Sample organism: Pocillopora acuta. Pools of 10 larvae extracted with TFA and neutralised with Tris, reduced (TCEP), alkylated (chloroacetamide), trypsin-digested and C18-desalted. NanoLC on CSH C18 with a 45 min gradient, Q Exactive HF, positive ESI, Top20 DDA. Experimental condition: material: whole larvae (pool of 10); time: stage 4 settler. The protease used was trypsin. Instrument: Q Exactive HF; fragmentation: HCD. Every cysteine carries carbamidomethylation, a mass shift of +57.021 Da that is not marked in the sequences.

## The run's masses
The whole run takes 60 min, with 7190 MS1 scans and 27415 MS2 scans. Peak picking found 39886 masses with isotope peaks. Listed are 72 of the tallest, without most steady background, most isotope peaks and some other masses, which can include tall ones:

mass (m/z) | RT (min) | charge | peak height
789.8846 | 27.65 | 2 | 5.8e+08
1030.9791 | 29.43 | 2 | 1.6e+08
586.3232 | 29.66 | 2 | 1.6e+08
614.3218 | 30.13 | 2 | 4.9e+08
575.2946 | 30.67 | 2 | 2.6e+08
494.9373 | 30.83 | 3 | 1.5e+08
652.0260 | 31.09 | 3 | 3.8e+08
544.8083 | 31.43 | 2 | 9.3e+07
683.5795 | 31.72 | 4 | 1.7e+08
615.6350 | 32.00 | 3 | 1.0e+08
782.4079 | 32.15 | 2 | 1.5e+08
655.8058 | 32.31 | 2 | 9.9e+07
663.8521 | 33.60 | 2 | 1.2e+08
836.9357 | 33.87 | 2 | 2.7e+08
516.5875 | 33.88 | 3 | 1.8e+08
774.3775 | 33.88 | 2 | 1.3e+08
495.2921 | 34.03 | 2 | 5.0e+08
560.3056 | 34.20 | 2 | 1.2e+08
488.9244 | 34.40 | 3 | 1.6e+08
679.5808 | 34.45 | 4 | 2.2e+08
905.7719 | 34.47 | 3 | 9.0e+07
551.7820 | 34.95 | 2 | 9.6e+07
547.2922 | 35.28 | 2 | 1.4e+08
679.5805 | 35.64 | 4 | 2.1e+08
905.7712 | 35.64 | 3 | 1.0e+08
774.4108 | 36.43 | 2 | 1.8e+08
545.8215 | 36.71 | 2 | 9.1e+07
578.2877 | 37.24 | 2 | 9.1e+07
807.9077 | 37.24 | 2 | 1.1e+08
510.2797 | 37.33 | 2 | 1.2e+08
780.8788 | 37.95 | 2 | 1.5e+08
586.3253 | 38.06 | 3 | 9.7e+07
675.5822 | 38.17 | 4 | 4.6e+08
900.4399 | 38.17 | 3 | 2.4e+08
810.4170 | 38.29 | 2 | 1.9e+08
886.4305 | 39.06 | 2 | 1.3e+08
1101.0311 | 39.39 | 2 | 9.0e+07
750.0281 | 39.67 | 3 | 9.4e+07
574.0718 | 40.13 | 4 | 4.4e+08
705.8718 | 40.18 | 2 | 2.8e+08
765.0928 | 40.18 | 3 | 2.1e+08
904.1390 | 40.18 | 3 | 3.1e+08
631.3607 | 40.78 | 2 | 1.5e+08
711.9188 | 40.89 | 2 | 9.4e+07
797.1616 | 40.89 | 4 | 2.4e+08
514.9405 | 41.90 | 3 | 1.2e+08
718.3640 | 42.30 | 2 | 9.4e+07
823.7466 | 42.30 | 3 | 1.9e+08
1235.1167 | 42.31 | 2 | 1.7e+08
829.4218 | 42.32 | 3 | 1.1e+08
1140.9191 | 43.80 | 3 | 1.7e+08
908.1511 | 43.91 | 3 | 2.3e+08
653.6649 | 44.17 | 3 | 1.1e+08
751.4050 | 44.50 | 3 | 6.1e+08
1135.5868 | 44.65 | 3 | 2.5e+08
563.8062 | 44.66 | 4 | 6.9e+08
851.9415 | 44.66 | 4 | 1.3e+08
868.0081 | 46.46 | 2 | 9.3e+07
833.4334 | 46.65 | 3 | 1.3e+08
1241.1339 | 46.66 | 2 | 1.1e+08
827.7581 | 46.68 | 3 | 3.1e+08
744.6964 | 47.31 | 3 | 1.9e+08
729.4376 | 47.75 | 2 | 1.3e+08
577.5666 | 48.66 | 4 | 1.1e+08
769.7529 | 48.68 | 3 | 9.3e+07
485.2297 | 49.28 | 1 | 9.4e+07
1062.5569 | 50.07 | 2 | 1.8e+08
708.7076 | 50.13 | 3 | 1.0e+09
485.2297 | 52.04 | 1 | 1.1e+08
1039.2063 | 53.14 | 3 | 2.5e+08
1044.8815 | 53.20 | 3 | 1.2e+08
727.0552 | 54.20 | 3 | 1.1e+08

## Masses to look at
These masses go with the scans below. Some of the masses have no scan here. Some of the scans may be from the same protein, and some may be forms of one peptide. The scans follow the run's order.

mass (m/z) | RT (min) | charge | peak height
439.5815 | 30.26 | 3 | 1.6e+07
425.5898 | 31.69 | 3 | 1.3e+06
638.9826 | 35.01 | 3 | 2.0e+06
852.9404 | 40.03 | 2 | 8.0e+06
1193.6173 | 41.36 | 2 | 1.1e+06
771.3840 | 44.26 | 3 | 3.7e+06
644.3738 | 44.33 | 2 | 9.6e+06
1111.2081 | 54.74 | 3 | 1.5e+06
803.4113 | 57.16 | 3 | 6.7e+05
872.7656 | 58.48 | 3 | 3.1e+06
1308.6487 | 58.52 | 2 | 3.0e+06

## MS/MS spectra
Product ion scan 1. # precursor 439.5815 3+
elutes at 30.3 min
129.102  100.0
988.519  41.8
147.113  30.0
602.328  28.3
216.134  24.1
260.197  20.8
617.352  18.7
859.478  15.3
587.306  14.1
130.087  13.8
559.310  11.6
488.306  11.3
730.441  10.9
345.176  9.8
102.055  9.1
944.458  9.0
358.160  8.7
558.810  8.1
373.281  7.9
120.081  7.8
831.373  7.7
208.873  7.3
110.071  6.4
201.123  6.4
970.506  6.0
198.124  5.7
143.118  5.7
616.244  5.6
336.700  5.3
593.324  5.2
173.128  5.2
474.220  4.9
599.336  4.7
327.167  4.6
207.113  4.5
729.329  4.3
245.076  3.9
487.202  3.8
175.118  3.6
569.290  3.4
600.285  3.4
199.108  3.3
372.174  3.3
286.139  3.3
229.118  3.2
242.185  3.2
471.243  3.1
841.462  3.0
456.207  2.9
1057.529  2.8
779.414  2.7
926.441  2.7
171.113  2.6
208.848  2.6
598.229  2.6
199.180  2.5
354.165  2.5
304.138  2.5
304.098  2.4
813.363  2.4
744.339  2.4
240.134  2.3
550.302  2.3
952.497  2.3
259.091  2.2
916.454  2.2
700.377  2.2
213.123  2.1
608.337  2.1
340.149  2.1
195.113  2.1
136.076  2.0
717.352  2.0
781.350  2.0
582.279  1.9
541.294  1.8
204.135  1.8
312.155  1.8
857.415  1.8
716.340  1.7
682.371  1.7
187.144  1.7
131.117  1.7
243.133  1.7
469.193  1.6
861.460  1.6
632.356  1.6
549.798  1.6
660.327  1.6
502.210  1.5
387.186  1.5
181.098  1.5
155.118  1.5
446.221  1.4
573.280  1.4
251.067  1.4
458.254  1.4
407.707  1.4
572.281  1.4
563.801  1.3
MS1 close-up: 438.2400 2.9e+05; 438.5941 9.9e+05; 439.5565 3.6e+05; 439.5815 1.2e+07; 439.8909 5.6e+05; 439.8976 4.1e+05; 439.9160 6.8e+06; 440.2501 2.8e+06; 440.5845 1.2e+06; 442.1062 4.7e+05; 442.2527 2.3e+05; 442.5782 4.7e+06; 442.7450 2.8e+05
Peak annotations: 147.113 (y(1)), 260.197 (y(2)), 373.281 (y(3)), 187.144 (y(3)²⁺), 488.306 (y(4)), 617.352 (y(5)), 730.441 (y(6)), 859.478 (y(7)), 988.519 (y(8)), 558.810 (y(9)²⁺), 602.328 (y(10)²⁺), 201.123 (b(2)), 587.306 (b(5)), 944.458 (b(8)), 129.102 (y(1)-H2O), 130.087 (y(1)-NH3), 242.185 (y(2)-H2O), 599.336 (y(5)-H2O), 841.462 (y(7)-H2O), 970.506 (y(8)-H2O), 550.302 (y(9)-NH3²⁺), 593.324 (y(10)-H2O²⁺), 569.290 (b(5)-H2O), 682.371 (b(6)-H2O), 926.441 (b(8)-H2O), 173.128 (a(2)), 559.310 (a(5)), 198.124 (SK-H2O internal), 216.134 (SK internal), 229.118 (DI internal), 243.133 (EI internal), 245.076 (ED internal), 259.091 (EE internal), 327.167 (SKE-H2O internal), 340.149 (IED-H2O internal), 345.176 (SKE internal), 354.165 (EEI-H2O internal), 358.160 (IED internal), 372.174 (EEI internal), 387.186 (KEE internal), 471.243 (IEDI internal), 474.220 (SKEE internal), 487.202 (EIED internal), 102.055 (imm E)
Putative IDs: {"ISKEEIEDIIK": 0.99}
From: EF-hand domain-containing protein (pdam_00022096, A0A3M6UKD5, Pocillopora damicornis)

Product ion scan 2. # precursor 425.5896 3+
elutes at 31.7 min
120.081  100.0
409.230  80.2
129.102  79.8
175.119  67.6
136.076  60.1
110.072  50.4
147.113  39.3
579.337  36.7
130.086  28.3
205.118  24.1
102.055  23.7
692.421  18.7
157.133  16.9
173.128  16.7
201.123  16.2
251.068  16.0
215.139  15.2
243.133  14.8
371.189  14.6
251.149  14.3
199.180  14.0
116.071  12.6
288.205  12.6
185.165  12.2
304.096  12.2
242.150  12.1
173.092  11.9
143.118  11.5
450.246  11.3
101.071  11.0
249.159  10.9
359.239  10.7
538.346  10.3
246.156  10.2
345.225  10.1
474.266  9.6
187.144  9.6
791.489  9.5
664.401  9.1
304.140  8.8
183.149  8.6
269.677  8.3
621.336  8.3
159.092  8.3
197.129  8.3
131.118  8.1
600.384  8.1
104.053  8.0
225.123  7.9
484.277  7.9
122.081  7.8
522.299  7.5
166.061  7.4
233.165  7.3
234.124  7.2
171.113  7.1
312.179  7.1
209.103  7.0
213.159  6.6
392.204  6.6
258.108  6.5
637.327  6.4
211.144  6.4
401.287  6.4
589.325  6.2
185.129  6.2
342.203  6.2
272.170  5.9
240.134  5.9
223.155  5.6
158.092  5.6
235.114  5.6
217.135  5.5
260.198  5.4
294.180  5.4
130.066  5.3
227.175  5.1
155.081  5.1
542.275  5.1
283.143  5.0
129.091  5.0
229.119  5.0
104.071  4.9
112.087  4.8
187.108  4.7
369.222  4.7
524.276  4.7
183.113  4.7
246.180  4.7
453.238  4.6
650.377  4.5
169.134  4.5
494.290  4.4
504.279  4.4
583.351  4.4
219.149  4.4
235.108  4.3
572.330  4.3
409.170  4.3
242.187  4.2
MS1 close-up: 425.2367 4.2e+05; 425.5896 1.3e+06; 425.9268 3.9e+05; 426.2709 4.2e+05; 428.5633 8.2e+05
Peak annotations: 175.119 (y(1)), 312.179 (y(2)), 409.230 (y(3)), 205.118 (y(3)²⁺), 579.337 (y(5)), 692.421 (y(6)), 791.489 (y(7)), 242.150 (b(2)), 371.189 (b(3)), 484.277 (b(4)), 583.351 (b(5)), 158.092 (y(1)-NH3), 392.204 (y(3)-NH3), 572.330 (y(10)-H2O²⁺), 225.123 (b(2)-NH3), 342.203 (ELV internal), 101.071 (imm Q), 102.055 (imm E), 110.072 (imm H), 112.087 (imm R-NH3)
Putative IDs: {"IQELVLGIPHR": 0.99}
From: Transketolase-like pyrimidine-binding domain-containing protein (pdam_00016681, A0A3M6V5H9, Pocillopora damicornis)

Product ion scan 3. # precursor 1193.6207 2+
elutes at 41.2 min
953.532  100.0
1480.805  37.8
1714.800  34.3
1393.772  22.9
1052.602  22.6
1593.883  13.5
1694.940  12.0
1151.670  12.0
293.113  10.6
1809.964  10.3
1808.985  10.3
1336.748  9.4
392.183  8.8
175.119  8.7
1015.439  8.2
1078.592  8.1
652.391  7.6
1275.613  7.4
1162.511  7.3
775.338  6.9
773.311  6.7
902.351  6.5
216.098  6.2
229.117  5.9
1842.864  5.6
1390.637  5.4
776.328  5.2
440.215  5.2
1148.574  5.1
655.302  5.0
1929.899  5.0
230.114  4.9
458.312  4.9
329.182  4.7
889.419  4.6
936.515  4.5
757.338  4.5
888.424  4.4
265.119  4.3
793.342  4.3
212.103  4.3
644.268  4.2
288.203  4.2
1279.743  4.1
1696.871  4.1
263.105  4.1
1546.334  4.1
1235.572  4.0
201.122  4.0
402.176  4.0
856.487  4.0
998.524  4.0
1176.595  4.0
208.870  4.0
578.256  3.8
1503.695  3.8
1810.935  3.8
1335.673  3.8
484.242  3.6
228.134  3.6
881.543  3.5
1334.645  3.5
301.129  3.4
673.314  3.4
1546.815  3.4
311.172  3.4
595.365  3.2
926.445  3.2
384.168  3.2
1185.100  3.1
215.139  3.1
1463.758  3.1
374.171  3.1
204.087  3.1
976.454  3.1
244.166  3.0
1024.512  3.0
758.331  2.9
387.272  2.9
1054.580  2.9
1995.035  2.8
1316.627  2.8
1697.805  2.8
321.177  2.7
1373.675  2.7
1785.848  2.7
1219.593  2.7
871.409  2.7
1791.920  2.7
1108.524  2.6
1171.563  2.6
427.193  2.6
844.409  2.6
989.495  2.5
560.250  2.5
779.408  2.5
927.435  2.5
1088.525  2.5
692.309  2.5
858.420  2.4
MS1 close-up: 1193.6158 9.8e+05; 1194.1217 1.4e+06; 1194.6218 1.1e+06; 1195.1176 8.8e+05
Peak annotations: 175.119 (y(1)), 288.203 (y(2)), 387.272 (y(3)), 458.312 (y(4)), 595.365 (y(5)), 652.391 (y(6)), 856.487 (y(8)), 953.532 (y(9)), 1052.602 (y(10)), 1151.670 (y(11)), 1279.743 (y(12)), 1336.748 (y(13)), 1393.772 (y(14)), 1480.805 (y(15)), 1593.883 (y(16)), 1694.940 (y(17)), 1808.985 (y(18)), 1995.035 (y(19)), 293.113 (b(2)), 392.183 (b(3)), 578.256 (b(4)), 692.309 (b(5)), 793.342 (b(6)), 1235.572 (b(11)), 1334.645 (b(12)), 936.515 (y(9)-NH3), 374.171 (b(3)-H2O), 560.250 (b(4)-H2O), 775.338 (b(6)-H2O), 776.328 (b(6)-NH3), 888.424 (b(7)-H2O), 889.419 (b(7)-NH3), 976.454 (b(8)-NH3), 1316.627 (b(12)-H2O), 265.119 (a(2)), 1185.100 (p-NH3²⁺), 201.122 (LS internal), 215.139 (TL internal), 216.098 (NT internal), 228.134 (QV internal), 301.129 (WN internal), 311.172 (NTL-H2O internal), 329.182 (NTL internal), 384.168 (WNT-H2O internal), 402.176 (WNT internal)
Putative IDs: {"EYVWNTLSGGQVVPGFGHAVLR": 0.99}
From: Citrate synthase (pdam_00005771, A0A3M6UV35, Pocillopora damicornis)

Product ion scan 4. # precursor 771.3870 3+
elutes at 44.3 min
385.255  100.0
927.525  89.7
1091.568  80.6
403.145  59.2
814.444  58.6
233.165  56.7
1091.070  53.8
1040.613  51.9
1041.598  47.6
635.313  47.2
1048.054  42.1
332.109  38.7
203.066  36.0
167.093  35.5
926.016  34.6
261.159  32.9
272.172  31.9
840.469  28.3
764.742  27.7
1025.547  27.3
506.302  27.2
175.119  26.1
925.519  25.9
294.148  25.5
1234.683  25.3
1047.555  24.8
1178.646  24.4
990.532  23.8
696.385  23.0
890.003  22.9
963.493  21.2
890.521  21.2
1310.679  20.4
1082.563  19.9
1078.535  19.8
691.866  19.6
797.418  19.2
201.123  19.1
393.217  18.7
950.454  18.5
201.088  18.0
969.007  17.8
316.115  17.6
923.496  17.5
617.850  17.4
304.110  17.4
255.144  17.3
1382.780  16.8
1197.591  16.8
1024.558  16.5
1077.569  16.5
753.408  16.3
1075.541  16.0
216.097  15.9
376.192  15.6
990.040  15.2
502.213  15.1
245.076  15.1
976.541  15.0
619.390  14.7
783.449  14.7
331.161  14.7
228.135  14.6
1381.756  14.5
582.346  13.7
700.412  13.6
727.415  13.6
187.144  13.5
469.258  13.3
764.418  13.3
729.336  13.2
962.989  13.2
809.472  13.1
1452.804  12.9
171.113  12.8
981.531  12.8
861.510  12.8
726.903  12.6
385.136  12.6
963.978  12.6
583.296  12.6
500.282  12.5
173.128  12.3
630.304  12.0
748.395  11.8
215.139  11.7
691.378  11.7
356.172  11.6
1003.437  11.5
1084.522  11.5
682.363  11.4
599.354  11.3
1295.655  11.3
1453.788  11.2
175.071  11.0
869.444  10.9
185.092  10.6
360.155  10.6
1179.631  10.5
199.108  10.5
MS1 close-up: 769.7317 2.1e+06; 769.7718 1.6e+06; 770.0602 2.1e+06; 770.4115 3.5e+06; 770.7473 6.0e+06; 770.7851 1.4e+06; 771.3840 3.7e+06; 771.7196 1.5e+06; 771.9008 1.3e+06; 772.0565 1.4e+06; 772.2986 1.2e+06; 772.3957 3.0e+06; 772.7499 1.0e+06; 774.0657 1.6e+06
Peak annotations: 294.148 (y(2)), 393.217 (y(3)), 506.302 (y(4)), 619.390 (y(5)), 861.510 (y(7)), 976.541 (y(8)), 1077.569 (y(9)), 1178.646 (y(10)), 969.007 (y(17)²⁺), 261.159 (b(2)), 376.192 (b(3)), 1003.437 (b(9)-H2O), 233.165 (a(2))
Putative IDs: {"IFDVDNSETITTDELLLVM(ox)K": 0.90}
From: EF-hand domain-containing protein (pdam_00022096, A0A3M6UKD5, Pocillopora damicornis)

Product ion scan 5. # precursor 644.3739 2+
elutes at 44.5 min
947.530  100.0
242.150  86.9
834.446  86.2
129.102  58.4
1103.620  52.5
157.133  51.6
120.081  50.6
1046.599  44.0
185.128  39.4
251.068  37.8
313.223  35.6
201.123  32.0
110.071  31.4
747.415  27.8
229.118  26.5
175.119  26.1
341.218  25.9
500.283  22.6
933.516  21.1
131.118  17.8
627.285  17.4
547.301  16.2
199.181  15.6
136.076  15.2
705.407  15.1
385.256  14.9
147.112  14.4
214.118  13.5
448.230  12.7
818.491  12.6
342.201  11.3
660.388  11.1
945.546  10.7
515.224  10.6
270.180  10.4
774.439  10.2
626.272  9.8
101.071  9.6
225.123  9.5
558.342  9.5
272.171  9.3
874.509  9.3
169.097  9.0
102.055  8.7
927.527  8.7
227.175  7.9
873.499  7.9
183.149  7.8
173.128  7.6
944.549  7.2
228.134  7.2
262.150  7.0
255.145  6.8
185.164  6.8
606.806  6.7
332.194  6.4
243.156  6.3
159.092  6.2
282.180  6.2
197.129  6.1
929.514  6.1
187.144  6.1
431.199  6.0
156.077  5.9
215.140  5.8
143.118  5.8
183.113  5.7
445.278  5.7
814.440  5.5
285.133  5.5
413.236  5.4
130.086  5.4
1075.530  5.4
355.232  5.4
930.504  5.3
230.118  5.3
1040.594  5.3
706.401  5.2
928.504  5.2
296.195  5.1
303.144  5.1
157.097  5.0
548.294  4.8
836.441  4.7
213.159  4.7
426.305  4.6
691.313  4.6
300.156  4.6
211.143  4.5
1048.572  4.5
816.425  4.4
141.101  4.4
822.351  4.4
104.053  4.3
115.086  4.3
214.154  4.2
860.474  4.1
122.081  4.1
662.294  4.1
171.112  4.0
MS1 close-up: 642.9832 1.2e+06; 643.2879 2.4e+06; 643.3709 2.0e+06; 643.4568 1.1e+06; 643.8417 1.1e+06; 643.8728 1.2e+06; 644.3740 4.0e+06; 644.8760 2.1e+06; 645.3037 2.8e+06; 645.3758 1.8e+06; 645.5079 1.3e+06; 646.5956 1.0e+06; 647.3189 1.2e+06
Peak annotations: 175.119 (y(1)), 262.150 (y(2)), 448.230 (y(3)), 547.301 (y(4)), 660.388 (y(5)), 747.415 (y(6)), 834.446 (y(7)), 947.530 (y(8)), 1046.599 (y(9)), 1103.620 (y(10)), 185.128 (b(2)), 242.150 (b(3)), 341.218 (b(4)), 431.199 (y(3)-NH3), 929.514 (y(8)-H2O), 930.504 (y(8)-NH3), 157.133 (a(2)), 214.154 (a(3)), 313.223 (a(4)), 129.102 (GV-CO internal), 143.118 (LG-CO internal), 157.097 (GV internal), 171.112 (LG internal), 173.128 (LS-CO internal), 183.113 (LS-H2O internal), 185.164 (VL-CO internal), 201.123 (LS internal), 213.159 (VL internal), 270.180 (LGV internal), 159.092 (imm W)
Putative IDs: {"ALGVLSSLVWSR": 0.99}
From: Citrate synthase (pdam_00005771, A0A3M6UV35, Pocillopora damicornis)

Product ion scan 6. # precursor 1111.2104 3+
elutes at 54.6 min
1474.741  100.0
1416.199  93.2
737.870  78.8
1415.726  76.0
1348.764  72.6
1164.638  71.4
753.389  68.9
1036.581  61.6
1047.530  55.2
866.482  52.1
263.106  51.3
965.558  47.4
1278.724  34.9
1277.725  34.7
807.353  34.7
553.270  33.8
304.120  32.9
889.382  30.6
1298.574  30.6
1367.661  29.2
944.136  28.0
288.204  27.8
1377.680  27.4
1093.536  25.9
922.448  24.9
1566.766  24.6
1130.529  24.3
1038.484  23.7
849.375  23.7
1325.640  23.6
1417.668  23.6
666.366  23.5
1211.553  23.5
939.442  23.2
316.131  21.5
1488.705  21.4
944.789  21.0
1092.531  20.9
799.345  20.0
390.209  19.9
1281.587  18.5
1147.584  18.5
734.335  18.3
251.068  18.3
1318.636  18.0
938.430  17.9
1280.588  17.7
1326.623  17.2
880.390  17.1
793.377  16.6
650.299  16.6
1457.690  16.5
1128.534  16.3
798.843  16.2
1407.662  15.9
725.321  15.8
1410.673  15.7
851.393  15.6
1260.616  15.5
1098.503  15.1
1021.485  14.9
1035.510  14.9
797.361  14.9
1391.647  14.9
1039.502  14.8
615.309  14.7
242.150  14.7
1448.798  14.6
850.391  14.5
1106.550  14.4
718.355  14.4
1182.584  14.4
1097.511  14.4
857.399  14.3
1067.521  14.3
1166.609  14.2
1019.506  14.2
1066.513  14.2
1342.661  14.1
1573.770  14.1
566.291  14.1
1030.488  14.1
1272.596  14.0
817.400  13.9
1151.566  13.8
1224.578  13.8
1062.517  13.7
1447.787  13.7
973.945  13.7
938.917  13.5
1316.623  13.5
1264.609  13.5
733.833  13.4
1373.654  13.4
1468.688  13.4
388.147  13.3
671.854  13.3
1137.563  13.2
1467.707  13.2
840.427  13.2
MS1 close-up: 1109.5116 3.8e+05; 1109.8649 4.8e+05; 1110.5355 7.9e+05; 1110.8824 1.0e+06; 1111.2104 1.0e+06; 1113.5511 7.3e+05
Peak annotations: 288.204 (y(2)), 566.291 (y(4)), 1038.484 (y(8)), 1137.563 (y(9)), 1224.578 (y(10)), 1325.640 (y(11)), 1488.705 (y(12)), 1019.506 (y(17)²⁺), 1318.636 (y(24)²⁺), 1415.726 (y(26)²⁺), 388.147 (b(4)), 734.335 (b(8)-H2O), 1316.623 (b(26)-H2O²⁺)
Putative IDs: {"GNSELPPGAQGIGDVLSHLYTSVDLEDYDLR at M+1": 0.75}
From: Transketolase-like pyrimidine-binding domain-containing protein (pdam_00016681, A0A3M6V5H9, Pocillopora damicornis), if the peptide is right

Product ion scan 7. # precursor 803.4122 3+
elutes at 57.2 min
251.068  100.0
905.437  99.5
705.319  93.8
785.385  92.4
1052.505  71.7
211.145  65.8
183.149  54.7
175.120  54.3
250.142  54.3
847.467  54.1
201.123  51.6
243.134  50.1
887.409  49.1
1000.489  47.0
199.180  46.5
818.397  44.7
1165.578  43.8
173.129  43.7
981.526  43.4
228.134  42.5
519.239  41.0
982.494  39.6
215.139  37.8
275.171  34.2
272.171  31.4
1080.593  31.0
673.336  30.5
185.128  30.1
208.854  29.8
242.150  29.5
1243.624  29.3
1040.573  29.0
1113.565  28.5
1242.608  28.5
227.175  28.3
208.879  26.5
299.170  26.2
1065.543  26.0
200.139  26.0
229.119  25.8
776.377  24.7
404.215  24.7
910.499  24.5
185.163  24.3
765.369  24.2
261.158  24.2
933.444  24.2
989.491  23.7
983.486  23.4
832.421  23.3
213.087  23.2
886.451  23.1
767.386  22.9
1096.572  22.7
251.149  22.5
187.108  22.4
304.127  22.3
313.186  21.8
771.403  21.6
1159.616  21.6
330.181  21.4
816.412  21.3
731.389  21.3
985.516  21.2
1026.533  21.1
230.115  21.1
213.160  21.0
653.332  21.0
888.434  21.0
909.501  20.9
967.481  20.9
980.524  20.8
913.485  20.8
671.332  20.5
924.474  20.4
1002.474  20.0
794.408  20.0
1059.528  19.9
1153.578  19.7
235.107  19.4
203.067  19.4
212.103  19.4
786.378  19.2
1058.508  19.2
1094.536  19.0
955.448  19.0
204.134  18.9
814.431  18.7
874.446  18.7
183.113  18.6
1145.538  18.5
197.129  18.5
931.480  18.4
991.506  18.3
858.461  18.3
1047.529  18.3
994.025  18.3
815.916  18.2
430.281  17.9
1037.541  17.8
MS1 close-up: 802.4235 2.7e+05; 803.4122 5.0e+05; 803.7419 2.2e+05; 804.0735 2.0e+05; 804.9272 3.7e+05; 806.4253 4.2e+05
Peak annotations: 204.134 (y(2)), 275.171 (y(3)), 404.215 (y(4)), 519.239 (y(5)), 705.319 (y(6)), 818.397 (y(7)), 905.437 (y(8)), 1052.505 (y(9)), 1165.578 (y(10)), 983.486 (y(17)²⁺), 185.128 (b(2)), 313.186 (b(3)), 671.332 (b(6)), 887.409 (b(8)), 1000.489 (b(9)), 1113.565 (b(10)), 1242.608 (b(11)), 187.108 (y(2)-NH3), 816.412 (y(14)-H2O²⁺), 924.474 (y(16)-NH3²⁺), 653.332 (b(6)-H2O), 982.494 (b(9)-H2O), 1096.572 (b(10)-NH3)
Putative IDs: {"IAQETQSELLELFSIWDEAGK at M+1": 0.99}
From: EF-hand domain-containing protein (pdam_00022096, A0A3M6UKD5, Pocillopora damicornis)

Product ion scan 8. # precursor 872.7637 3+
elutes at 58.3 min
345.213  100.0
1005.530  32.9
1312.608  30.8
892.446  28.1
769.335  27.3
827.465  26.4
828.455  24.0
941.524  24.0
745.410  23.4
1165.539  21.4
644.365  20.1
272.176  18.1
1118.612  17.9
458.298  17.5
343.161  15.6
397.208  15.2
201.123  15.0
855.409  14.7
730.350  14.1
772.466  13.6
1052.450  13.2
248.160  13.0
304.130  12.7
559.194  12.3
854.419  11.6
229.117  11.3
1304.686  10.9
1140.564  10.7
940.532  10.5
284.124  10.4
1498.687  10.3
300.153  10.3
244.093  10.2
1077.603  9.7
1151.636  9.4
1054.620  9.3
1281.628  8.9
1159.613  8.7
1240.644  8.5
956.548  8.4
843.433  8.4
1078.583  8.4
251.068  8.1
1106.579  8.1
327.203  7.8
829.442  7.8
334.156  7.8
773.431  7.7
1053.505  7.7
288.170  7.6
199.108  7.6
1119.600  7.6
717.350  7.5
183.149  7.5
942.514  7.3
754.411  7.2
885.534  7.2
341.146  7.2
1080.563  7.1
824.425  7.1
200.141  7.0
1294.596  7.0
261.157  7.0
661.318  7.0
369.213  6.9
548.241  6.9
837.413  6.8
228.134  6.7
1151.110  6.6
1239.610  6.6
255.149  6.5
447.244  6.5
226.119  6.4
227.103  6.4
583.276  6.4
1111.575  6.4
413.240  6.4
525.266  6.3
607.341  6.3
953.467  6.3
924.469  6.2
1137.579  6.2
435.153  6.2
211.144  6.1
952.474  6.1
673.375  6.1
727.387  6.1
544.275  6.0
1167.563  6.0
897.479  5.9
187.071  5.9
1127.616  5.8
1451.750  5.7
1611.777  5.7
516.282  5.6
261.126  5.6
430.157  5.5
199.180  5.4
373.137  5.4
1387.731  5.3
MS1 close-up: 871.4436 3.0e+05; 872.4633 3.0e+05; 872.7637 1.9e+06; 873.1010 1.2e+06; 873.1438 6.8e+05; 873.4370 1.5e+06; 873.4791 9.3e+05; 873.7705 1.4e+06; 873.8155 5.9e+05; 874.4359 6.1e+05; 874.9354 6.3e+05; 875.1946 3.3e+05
Peak annotations: 248.160 (y(2)), 345.213 (y(3)), 458.298 (y(4)), 644.365 (y(6)), 745.410 (y(7)), 892.446 (y(8)), 1005.530 (y(9)), 1118.612 (y(10)), 1304.686 (y(11)), 1451.750 (y(12)), 187.071 (b(2)), 244.093 (b(3)), 430.157 (b(5)), 769.335 (b(8)), 1052.450 (b(11)), 1165.539 (b(12)), 1312.608 (b(13)), 1498.687 (b(14)), 1611.777 (b(15)), 327.203 (y(3)-H2O), 941.524 (y(9)-CH4SO), 1054.620 (y(10)-CH4SO), 1294.596 (b(13)-H2O), 284.124 (PEG internal), 300.153 (EGI internal), 373.137 (GGEE internal), 397.208 (LPEG internal), 435.153 (M(ox)TGE internal), 544.275 (PEGIF internal), 607.341 (PLPEGI internal)
Putative IDs: {"ADGGEEPLPEGIFWLLM(ox)TGEIPTK": 0.99}
From: Citrate synthase (pdam_00005771, A0A3M6UV35, Pocillopora damicornis)

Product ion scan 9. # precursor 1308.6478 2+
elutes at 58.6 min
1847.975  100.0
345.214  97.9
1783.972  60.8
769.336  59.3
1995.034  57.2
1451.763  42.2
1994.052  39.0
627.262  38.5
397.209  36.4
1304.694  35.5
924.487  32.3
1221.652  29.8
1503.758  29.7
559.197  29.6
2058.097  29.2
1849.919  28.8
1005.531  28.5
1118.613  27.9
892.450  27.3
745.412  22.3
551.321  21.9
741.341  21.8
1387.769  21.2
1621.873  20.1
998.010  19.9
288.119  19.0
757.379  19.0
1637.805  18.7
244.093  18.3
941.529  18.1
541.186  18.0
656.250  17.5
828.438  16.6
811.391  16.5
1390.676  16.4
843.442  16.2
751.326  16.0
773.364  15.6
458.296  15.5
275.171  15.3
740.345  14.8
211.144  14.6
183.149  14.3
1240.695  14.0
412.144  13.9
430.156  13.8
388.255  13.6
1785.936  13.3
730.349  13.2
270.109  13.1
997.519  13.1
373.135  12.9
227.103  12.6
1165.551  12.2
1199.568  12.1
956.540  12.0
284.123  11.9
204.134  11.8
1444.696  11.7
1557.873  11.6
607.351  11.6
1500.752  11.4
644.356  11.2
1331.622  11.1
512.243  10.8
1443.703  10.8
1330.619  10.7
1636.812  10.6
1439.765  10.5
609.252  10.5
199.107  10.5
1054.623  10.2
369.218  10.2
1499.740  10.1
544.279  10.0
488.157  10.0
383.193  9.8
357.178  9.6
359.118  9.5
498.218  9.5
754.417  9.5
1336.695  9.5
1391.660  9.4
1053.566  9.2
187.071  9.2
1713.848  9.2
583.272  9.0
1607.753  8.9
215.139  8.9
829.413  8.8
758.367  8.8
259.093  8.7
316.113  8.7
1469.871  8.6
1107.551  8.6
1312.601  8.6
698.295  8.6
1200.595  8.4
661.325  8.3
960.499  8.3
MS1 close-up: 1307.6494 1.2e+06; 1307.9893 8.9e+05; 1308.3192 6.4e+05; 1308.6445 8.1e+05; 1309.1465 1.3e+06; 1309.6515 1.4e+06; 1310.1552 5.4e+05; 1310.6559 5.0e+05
The same neutral mass as scan 8, in a different charge state and at about the same time. The peaks in common include scan 8's y(4), y(6), y(7), y(8), y(9), y(10), y(11) and y(12).
Peak annotations: 345.214 (y(3)), 458.296 (y(4)), 644.356 (y(6)), 745.412 (y(7)), 892.450 (y(8)), 1005.531 (y(9)), 1118.613 (y(10)), 1304.694 (y(11)), 1451.763 (y(12)), 1621.873 (y(14)), 1847.975 (y(16)), 924.487 (y(16)²⁺), 2058.097 (y(18)), 187.071 (b(2)), 244.093 (b(3)), 430.156 (b(5)), 559.197 (b(6)), 656.250 (b(7)), 769.336 (b(8)), 1165.551 (b(12)), 1312.601 (b(13)), 941.529 (y(9)-CH4SO), 1240.695 (y(11)-CH4SO), 1387.769 (y(12)-CH4SO), 1557.873 (y(14)-CH4SO), 1783.972 (y(16)-CH4SO), 412.144 (b(5)-H2O), 541.186 (b(6)-H2O), 751.326 (b(8)-H2O), 741.341 (a(8)), 270.109 (TGE-H2O internal), 284.123 (PEG internal), 288.119 (TGE internal), 316.113 (GEE internal), 359.118 (DGGE internal), 373.135 (GGEE internal), 397.209 (LPEG internal), 544.279 (PEGIF internal)
Putative IDs: {"ADGGEEPLPEGIFWLLM(ox)TGEIPTK": 0.99}
From: Citrate synthase (pdam_00005771, A0A3M6UV35, Pocillopora damicornis)

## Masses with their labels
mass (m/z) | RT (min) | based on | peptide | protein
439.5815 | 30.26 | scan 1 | ISKEEIEDIIK | EF-hand domain-containing protein (A0A3M6UKD5)
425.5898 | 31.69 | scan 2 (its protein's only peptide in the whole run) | IQELVLGIPHR | Transketolase-like pyrimidine-binding domain-containing protein (A0A3M6V5H9) (rests on one peptide)
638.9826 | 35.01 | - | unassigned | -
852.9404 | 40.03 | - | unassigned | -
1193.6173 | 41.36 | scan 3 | EYVWNTLSGGQVVPGFGHAVLR | Citrate synthase (A0A3M6UV35)
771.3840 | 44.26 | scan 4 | IFDVDNSETITTDELLLVM(ox)K | EF-hand domain-containing protein (A0A3M6UKD5)
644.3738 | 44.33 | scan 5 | ALGVLSSLVWSR | Citrate synthase (A0A3M6UV35)
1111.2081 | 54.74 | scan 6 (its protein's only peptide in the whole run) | GNSELPPGAQGIGDVLSHLYTSVDLEDYDLR at M+1 (uncertain) | Transketolase-like pyrimidine-binding domain-containing protein (A0A3M6V5H9), if the peptide is right (rests on one peptide)
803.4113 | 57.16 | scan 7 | IAQETQSELLELFSIWDEAGK at M+1 | EF-hand domain-containing protein (A0A3M6UKD5)
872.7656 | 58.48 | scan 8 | ADGGEEPLPEGIFWLLM(ox)TGEIPTK | Citrate synthase (A0A3M6UV35)
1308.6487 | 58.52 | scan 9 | ADGGEEPLPEGIFWLLM(ox)TGEIPTK | Citrate synthase (A0A3M6UV35)

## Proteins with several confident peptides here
- Scans 1, 4 and 7: 3 peptides of EF-hand domain-containing protein (pdam_00022096, A0A3M6UKD5, Pocillopora damicornis). These scans cover residues 19-38, 121-131 and 295-315 of its 370 residues.
- Scans 3, 5, 8 and 9: 3 peptides of Citrate synthase (pdam_00005771, A0A3M6UV35, Pocillopora damicornis). These scans cover residues 116-139, 291-312 and 390-401 of its 425 residues.